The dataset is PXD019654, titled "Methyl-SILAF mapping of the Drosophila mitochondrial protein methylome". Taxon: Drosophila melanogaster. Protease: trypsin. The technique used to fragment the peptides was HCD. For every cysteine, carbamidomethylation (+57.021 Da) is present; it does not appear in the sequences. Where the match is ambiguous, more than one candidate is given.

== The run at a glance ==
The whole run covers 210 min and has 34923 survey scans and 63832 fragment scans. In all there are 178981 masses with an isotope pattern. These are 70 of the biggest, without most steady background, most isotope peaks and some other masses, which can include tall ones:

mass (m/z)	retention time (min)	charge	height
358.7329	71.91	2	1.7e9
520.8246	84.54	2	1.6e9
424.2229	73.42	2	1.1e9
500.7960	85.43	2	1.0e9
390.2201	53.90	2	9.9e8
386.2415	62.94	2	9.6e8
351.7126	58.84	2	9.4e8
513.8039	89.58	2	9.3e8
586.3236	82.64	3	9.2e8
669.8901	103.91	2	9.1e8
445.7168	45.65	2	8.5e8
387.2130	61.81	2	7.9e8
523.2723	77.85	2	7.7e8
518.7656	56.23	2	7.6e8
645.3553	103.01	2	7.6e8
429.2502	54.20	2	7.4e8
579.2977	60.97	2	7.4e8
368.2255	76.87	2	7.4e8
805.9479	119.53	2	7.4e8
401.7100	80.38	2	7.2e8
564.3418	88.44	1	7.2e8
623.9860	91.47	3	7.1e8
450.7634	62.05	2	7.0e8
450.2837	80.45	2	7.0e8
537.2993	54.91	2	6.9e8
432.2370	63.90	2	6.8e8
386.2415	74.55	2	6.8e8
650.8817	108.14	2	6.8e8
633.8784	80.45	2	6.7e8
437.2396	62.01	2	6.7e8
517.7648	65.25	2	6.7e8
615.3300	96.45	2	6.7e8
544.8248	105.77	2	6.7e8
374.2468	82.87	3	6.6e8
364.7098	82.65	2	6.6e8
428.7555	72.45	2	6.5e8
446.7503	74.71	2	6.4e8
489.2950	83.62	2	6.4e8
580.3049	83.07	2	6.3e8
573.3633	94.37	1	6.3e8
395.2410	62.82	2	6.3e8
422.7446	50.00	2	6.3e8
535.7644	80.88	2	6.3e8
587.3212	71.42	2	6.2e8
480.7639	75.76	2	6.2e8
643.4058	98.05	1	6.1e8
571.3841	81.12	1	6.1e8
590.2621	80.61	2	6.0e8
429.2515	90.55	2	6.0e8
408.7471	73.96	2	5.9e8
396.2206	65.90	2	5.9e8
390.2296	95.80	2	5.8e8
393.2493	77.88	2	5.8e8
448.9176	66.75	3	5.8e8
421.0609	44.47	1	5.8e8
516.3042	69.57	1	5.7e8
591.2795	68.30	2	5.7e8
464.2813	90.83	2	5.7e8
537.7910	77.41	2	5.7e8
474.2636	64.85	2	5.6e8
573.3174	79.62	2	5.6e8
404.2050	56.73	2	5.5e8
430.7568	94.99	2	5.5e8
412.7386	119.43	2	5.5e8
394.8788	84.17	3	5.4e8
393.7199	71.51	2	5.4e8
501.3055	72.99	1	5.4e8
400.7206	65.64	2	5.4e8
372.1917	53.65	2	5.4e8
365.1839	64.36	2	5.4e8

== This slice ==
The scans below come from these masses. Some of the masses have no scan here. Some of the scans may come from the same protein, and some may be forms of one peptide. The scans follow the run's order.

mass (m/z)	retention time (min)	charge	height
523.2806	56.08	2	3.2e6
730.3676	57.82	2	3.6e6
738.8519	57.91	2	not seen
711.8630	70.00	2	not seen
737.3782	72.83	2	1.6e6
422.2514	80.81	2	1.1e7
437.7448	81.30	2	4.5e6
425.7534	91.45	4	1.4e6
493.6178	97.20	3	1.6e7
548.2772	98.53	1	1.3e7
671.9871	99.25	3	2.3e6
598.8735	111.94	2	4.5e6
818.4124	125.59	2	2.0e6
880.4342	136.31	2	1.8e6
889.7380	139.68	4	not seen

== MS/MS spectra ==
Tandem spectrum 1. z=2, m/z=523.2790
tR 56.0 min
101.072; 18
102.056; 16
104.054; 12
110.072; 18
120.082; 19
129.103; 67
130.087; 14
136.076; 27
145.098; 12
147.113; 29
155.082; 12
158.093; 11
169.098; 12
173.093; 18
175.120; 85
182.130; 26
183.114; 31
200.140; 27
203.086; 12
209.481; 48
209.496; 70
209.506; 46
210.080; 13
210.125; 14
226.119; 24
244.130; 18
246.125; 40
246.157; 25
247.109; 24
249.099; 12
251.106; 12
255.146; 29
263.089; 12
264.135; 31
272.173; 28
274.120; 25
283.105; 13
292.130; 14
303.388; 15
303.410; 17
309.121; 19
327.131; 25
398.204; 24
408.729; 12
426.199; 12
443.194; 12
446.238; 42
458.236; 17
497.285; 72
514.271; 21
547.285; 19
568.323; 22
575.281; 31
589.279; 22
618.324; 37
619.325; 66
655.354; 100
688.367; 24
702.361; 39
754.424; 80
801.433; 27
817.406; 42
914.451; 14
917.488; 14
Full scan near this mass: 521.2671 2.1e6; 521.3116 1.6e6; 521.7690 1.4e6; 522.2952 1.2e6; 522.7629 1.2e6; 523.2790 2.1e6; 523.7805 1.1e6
Match: QYVSAPQPR
Chance of being right: 0.99
Also possible: -
Protein: GILT-like protein 1 (GILT1, Q95RA9)
Peak assignments: {"655.354": "y6+", "175.120": "y1+", "754.424": "y7+", "497.285": "y4+", "264.135": "a2+", "255.146": "y2-NH3+", "272.173": "y2+", "136.076": "imm Y", "274.120": "b2-H2O+", "568.323": "y5+", "514.271": "precursor-H2O++", "101.072": "a1+", "292.130": "b2+", "917.488": "y8+", "158.093": "y1-NH3+"}

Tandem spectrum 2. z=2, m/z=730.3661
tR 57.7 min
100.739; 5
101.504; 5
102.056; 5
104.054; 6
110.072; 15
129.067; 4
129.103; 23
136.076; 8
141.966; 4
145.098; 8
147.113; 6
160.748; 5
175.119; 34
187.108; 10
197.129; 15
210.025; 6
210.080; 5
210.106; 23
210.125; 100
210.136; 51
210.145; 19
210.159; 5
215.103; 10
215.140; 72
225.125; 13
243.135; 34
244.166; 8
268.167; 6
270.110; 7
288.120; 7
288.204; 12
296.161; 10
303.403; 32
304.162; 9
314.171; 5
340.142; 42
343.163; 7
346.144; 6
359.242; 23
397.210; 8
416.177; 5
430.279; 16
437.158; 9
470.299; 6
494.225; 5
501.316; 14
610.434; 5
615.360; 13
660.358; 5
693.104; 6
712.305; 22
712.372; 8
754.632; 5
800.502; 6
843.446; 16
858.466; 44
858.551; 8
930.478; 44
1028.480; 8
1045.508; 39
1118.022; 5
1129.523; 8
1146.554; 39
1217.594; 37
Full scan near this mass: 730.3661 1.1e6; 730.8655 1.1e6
Match: EIATDSNNNAAAIR
Chance of being right: 0.99
Also possible: -
Protein: Uncharacterized protein, isoform B (Dmel\CG12355, A8JNT1)
Peak assignments: {"215.140": "a2+", "930.478": "y9+", "1045.508": "y10+", "1146.554": "y11+", "1217.594": "y12+", "175.119": "y1+", "243.135": "b2+", "359.242": "y3+", "430.279": "y4+", "843.446": "y8+", "501.316": "y5+", "615.360": "y6+", "225.125": "b2-H2O+", "288.204": "y2+", "296.161": "b3-H2O+", "712.372": "y7-NH3+", "1028.480": "y10-NH3+", "397.210": "b4-H2O+", "1129.523": "y11-NH3+", "288.120": "ATD internal", "270.110": "ATD-H2O internal", "102.056": "a1+", "314.171": "b3+"}

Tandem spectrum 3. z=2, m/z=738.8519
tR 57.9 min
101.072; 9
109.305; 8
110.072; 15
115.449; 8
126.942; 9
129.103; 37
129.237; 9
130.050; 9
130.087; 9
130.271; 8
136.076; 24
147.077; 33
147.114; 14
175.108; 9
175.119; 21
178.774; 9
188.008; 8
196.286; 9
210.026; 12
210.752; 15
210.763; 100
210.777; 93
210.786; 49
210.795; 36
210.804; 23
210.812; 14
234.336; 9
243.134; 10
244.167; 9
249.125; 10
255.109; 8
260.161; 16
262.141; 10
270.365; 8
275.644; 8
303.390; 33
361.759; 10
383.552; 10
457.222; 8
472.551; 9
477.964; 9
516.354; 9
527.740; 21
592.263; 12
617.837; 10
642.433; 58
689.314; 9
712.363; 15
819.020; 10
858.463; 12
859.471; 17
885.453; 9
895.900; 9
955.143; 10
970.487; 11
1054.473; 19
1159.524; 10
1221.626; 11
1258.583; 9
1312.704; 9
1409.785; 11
Match: no peptide assigned

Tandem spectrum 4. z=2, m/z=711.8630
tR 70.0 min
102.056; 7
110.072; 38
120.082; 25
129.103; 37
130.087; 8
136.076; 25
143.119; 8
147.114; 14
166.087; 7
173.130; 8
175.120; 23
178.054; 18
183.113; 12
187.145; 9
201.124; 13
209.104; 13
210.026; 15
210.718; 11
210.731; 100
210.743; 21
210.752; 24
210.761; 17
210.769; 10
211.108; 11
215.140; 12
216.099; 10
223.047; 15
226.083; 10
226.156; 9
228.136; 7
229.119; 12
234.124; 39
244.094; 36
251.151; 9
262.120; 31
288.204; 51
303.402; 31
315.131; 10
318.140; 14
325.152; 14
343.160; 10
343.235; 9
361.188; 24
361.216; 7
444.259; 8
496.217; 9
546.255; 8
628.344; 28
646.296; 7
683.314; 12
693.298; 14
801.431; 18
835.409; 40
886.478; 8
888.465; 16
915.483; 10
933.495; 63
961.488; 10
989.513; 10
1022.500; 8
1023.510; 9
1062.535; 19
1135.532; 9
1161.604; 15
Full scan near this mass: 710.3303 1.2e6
Match: NFVEPAHPQDIR
Chance of being right: 0.99
Also possible: -
Protein: FI24221p1 (CG1628-RB, X4Z298)
Peak assignments: {"933.495": "y8+", "288.204": "y2+", "234.124": "a2+", "110.072": "imm H", "262.120": "b2+", "628.344": "y5+", "120.082": "imm F", "361.188": "b3+", "175.120": "y1+", "1062.535": "y9+", "1161.604": "y10+", "915.483": "y8-H2O+", "1135.532": "b10+", "646.296": "PAHPQD internal", "102.056": "imm E"}

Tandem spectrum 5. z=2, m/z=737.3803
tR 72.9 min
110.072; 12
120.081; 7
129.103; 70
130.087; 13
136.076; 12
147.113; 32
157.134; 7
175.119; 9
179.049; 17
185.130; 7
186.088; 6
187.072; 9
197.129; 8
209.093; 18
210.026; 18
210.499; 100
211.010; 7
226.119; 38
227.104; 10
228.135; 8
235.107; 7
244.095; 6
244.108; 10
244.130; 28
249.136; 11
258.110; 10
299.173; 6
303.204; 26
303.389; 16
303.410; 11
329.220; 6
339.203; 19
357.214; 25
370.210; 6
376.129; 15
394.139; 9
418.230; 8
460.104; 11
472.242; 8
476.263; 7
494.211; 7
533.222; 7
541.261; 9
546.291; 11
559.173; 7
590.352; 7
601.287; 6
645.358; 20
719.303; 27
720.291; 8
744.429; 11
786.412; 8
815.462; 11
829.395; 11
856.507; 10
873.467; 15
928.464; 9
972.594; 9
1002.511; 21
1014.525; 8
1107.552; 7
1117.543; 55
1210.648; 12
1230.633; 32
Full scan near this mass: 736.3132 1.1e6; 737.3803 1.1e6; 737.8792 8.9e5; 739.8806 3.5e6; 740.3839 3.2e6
Match: DKLDEEVVQDGVK
Chance of being right: 0.99
Also possible: -
Protein: Iron-sulfur cluster assembly 1 homolog, mitochondrial (MagR, Q8T3X9)
Peak assignments: {"129.103": "y1-H2O+", "1117.543": "y10+", "226.119": "b2-H2O+", "147.113": "y1+", "1230.633": "y11+", "244.130": "b2+", "303.204": "y3+", "357.214": "b3+", "1002.511": "y9+", "645.358": "y6+", "339.203": "b3-H2O+", "873.467": "y8+", "130.087": "y1-NH3+", "546.291": "y5+", "829.395": "b7+", "744.429": "y7+", "227.104": "b2-NH3+", "928.464": "b8+", "228.135": "VQ internal", "418.230": "y4+", "472.242": "b4+", "329.220": "a3+", "601.287": "b5+", "244.095": "QD internal"}

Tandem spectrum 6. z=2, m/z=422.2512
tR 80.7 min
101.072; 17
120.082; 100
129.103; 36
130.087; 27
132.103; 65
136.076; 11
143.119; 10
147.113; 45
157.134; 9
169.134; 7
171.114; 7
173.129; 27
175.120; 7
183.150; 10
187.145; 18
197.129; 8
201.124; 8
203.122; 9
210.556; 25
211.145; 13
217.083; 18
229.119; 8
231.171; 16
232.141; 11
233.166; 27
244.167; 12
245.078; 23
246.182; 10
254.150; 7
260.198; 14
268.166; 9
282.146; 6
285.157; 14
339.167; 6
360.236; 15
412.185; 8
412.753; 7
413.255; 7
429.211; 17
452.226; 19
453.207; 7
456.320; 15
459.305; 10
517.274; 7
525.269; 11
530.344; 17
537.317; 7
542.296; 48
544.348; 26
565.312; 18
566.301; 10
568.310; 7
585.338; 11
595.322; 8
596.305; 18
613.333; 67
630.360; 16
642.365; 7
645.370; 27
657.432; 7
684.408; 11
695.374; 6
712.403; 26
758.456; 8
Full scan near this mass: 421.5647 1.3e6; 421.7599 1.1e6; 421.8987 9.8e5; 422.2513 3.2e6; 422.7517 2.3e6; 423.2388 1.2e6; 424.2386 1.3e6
Match: EGINAKVL
Chance of being right: 0.85
Also possible: ALEGINVK (confidence 0.10)
The fragments do not clearly separate these candidates.
Protein: Ubiquitin carboxyl-terminal hydrolase (Usp14, Q9VKZ8)
Peak assignments (top candidate): {"613.333": "b6+", "132.103": "y1+", "544.348": "y5+", "712.403": "b7+", "596.305": "b6-NH3+", "231.171": "y2+", "285.157": "GIN internal", "585.338": "a6+", "684.408": "a7+", "595.322": "b6-H2O+", "413.255": "NAKV internal", "657.432": "y6+", "282.146": "b3-H2O+", "695.374": "b7-NH3+"}

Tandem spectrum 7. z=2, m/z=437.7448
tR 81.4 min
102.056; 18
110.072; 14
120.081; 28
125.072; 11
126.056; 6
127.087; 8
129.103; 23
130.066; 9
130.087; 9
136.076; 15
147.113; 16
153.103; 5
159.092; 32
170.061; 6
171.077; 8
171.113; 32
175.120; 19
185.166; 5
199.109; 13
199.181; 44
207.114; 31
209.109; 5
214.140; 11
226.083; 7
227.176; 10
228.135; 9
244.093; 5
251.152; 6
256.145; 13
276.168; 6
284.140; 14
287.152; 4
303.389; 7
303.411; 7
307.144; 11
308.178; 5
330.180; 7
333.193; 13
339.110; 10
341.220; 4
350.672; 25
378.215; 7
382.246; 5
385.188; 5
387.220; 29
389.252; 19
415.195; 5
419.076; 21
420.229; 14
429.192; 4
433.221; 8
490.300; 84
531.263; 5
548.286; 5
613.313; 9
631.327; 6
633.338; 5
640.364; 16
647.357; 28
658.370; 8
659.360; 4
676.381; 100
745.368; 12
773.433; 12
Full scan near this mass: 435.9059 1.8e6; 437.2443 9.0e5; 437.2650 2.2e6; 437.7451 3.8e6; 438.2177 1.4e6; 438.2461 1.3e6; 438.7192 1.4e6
Match: TPWTLTR
Chance of being right: 0.99
Also possible: -
Protein: FI24221p1 (CG1628-RB, X4Z298)
Peak assignments: {"676.381": "y5+", "490.300": "y4+", "171.113": "a2+", "159.092": "imm W", "387.220": "y6++", "175.120": "y1+", "389.252": "y3+", "284.140": "PW internal", "256.145": "PW-CO internal", "199.109": "b2+", "773.433": "y6+", "658.370": "y5-H2O+", "378.215": "y6-H2O++", "330.180": "y5-NH3++", "276.168": "y2+", "385.188": "b3+", "659.360": "y5-NH3+"}

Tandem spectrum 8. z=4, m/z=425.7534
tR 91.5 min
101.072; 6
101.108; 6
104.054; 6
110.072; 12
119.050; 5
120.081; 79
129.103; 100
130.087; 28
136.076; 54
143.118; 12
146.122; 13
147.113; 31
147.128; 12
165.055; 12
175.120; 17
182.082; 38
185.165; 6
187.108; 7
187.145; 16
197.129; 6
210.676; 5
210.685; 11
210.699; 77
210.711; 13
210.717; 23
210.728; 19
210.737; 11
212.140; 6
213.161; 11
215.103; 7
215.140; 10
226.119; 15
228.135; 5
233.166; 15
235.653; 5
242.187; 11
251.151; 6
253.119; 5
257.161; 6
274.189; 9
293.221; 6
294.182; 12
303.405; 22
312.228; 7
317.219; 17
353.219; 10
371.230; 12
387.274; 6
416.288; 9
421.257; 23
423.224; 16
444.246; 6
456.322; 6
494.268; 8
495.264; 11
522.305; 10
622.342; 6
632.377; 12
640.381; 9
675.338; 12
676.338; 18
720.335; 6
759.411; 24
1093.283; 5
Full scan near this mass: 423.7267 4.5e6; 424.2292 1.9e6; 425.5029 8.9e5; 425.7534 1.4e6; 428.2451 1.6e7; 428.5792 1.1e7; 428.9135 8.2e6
Match: IKTLLQDKPDMVGLK isolated at M+1
Chance of being right: 0.90
Also possible: -
Protein: Iron-sulfur cluster assembly 1 homolog, mitochondrial (MagR, Q8T3X9)
Peak assignments: {"129.103": "y1-H2O+", "147.113": "y1+", "130.087": "y1-NH3+", "759.411": "y7+", "317.219": "y3+", "242.187": "b2+", "416.288": "y4+", "104.054": "imm M", "101.072": "imm Q", "456.322": "b4+", "622.342": "y11++", "101.108": "imm K"}

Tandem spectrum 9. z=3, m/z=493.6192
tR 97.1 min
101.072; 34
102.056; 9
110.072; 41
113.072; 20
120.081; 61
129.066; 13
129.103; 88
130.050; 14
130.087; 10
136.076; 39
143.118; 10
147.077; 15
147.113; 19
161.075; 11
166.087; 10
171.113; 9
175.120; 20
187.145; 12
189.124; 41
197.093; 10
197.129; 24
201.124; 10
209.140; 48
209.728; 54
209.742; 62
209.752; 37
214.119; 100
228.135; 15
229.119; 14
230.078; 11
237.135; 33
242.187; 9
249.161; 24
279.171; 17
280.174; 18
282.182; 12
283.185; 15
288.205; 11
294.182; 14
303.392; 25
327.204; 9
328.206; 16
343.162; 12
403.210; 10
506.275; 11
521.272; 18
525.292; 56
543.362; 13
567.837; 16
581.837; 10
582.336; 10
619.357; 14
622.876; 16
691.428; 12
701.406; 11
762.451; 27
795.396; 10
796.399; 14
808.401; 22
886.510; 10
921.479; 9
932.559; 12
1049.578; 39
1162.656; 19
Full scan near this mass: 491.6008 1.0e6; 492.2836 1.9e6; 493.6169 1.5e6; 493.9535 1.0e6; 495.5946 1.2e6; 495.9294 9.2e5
Match: no reliable match

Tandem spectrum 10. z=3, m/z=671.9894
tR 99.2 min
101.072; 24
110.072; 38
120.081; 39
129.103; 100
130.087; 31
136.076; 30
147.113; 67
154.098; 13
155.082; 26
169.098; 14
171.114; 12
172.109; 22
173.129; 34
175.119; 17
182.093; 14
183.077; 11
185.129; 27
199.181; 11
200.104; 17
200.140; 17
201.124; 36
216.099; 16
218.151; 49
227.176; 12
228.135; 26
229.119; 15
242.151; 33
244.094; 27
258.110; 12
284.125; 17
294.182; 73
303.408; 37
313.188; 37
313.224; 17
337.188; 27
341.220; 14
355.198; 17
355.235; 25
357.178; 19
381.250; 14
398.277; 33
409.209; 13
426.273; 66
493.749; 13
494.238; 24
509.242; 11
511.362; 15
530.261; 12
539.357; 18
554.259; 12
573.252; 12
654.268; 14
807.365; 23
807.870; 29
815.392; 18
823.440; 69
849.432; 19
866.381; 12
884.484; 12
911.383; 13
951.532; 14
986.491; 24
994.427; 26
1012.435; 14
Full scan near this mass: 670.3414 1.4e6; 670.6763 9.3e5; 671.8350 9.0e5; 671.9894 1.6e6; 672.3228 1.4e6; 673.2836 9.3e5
Match: QATVGDCNTDKPGFLDFK isolated at M+1
Chance of being right: 0.90
Also possible: -
Protein: Acyl-CoA binding protein 1, isoform A (Acbp1, Q9VLS4)
Peak assignments: {"129.103": "y1-H2O+", "294.182": "y2+", "823.440": "y7+", "147.113": "y1+", "120.081": "imm F", "130.087": "y1-NH3+", "807.870": "y14++ isotope", "101.072": "a1+", "807.365": "y14++", "172.109": "a2+", "200.104": "b2+", "284.125": "b3-NH3+", "182.093": "b2-H2O+", "951.532": "y8+", "409.209": "y3+", "554.259": "b6-H2O+", "530.261": "PGFLD internal", "183.077": "b2-NH3+"}

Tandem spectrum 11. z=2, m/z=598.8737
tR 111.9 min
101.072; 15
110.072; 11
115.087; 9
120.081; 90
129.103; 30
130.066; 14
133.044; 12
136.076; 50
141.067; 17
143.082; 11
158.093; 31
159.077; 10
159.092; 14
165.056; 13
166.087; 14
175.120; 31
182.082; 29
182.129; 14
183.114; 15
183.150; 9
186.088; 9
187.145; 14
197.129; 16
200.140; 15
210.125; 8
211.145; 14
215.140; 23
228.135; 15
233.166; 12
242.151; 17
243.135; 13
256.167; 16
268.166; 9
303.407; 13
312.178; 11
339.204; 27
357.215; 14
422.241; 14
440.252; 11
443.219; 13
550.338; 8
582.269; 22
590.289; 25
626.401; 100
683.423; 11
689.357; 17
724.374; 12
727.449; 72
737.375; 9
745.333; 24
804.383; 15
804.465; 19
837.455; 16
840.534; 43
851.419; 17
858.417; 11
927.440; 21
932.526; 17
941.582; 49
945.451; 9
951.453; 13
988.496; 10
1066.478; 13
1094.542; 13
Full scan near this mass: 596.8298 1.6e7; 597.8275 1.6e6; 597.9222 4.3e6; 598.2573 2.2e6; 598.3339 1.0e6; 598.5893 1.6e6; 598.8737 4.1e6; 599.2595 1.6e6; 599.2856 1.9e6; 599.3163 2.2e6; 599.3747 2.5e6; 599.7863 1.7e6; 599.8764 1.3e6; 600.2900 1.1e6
Match: AALTLTPAAVLR
Chance of being right: 0.99
Also possible: -
Protein: Iron-sulfur cluster assembly 1 homolog, mitochondrial (MagR, Q8T3X9)
Peak assignments: {"626.401": "y6+", "727.449": "y7+", "941.582": "y9+", "840.534": "y8+", "175.120": "y1+", "158.093": "y1-NH3+", "339.204": "b4-H2O+", "242.151": "AAV internal", "256.167": "b3+", "357.215": "b4+", "143.082": "b2+", "115.087": "a2+"}

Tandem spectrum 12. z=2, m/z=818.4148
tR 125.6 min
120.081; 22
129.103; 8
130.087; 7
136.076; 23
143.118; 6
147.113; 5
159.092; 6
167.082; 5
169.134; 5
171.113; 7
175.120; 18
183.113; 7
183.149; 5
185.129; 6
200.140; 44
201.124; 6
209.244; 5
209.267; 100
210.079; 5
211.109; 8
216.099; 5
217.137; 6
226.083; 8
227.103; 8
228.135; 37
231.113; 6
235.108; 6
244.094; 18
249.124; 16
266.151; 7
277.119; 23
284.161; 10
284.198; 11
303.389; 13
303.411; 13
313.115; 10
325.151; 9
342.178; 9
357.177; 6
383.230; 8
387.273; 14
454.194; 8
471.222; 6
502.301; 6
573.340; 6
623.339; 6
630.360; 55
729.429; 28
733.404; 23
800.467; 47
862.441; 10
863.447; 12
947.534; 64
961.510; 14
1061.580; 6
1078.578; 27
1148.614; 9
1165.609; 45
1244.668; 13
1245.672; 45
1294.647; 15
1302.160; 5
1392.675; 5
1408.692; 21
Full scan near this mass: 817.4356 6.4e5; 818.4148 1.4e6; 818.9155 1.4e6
Match: NLNESMFAVGADIVR
Chance of being right: 0.99
Also possible: -
Protein: FI24221p1 (CG1628-RB, X4Z298)
Peak assignments: {"947.534": "y9+", "630.360": "y6+", "800.467": "y8+", "1165.609": "y11+", "200.140": "a2+", "228.135": "b2+", "729.429": "y7+", "1078.578": "y10+", "120.081": "imm F", "1408.692": "y13+", "244.094": "NE internal", "175.120": "y1+", "1294.647": "y12+", "387.273": "y3+", "342.178": "b3+", "325.151": "b3-NH3+", "226.083": "NE-H2O internal", "211.109": "b2-NH3+", "454.194": "b4-NH3+", "171.113": "AV internal", "502.301": "y4+", "471.222": "b4+", "143.118": "AV-CO internal", "573.340": "y5+", "357.177": "LNE internal", "216.099": "NE-CO internal"}

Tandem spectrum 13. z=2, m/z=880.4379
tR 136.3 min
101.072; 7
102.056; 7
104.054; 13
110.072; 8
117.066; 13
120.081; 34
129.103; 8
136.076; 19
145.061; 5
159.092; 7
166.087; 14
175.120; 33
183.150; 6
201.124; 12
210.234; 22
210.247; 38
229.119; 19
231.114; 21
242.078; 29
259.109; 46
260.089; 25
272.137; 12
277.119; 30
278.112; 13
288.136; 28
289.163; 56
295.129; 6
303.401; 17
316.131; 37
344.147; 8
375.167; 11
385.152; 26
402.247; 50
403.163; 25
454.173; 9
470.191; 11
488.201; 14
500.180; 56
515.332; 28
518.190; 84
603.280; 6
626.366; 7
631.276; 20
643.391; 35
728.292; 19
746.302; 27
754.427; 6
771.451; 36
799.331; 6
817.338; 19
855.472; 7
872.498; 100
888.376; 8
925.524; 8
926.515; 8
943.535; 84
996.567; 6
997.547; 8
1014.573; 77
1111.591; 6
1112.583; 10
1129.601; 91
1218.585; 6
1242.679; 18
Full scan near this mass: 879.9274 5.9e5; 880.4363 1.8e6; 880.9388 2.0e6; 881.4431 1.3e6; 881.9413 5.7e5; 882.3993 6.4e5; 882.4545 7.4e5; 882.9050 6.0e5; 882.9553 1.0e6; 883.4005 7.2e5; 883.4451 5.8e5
Match: ELCDLDFKRCLYK
Chance of being right: 0.30
Also possible: something else (confidence 0.70)
Protein: GXIVsPLA2, isoform A (GXIVsPLA2, Q9VUV6), if the peptide is right
Peak assignments: {"1129.601": "y8+", "518.190": "b4+", "1014.573": "y7+", "500.180": "b4-H2O+", "120.081": "imm F", "746.302": "b6+", "385.152": "b3-H2O+", "403.163": "b3+", "631.276": "b5+", "728.292": "b6-H2O+", "136.076": "imm Y", "1242.679": "y9+", "375.167": "a3+", "129.103": "y1-H2O+", "344.147": "DLD internal", "997.547": "y7-NH3+", "102.056": "a1+", "1111.591": "y8-H2O+", "603.280": "a5+"}

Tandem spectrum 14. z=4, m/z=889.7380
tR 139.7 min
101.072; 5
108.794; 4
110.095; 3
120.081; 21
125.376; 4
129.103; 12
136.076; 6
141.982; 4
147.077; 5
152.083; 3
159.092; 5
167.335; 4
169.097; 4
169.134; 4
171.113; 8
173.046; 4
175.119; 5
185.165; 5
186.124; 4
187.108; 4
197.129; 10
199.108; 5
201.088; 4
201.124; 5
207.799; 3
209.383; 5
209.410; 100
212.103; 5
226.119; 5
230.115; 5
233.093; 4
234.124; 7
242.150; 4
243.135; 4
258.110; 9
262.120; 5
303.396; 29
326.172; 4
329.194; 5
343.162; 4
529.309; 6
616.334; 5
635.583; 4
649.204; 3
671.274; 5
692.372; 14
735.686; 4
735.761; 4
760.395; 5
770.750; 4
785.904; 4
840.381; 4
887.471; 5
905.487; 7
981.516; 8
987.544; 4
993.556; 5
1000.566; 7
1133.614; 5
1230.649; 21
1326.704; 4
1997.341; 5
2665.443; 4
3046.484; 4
Match: no peptide assigned

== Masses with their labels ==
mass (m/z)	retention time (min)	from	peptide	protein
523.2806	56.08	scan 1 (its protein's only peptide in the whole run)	QYVSAPQPR	GILT1 (rests on one peptide)
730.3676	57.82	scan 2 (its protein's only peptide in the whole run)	EIATDSNNNAAAIR	Uncharacterized protein, isoform B (A8JNT1) (rests on one peptide)
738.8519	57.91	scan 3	unlabelled	-
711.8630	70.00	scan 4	NFVEPAHPQDIR	FI24221p1 (X4Z298)
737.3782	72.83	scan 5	DKLDEEVVQDGVK	MagR
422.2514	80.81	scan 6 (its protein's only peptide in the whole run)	EGINAKVL	Usp14 (rests on one peptide)
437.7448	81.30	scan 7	TPWTLTR	FI24221p1 (X4Z298)
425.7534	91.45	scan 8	IKTLLQDKPDMVGLK isolated at M+1	MagR
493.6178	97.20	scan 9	unlabelled	-
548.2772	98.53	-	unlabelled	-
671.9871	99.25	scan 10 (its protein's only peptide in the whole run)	QATVGDCNTDKPGFLDFK isolated at M+1	Acbp1 (rests on one peptide)
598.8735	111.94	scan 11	AALTLTPAAVLR	MagR
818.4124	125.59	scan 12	NLNESMFAVGADIVR	FI24221p1 (X4Z298)
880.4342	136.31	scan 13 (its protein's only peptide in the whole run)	ELCDLDFKRCLYK (only a guess)	GXIVsPLA2, if the peptide is right (rests on one peptide)
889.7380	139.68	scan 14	unlabelled	-

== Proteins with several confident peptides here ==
- Scans 4, 7 and 12: 3 peptides of FI24221p1 (CG1628-RB, X4Z298). These scans cover residues 353-371 and 455-469 of its 509 residues.
- Scans 5, 8 and 11: 3 peptides of Iron-sulfur cluster assembly 1 homolog, mitochondrial (MagR, Q8T3X9). These scans cover residues 24-50 and 72-84 of its 130 residues.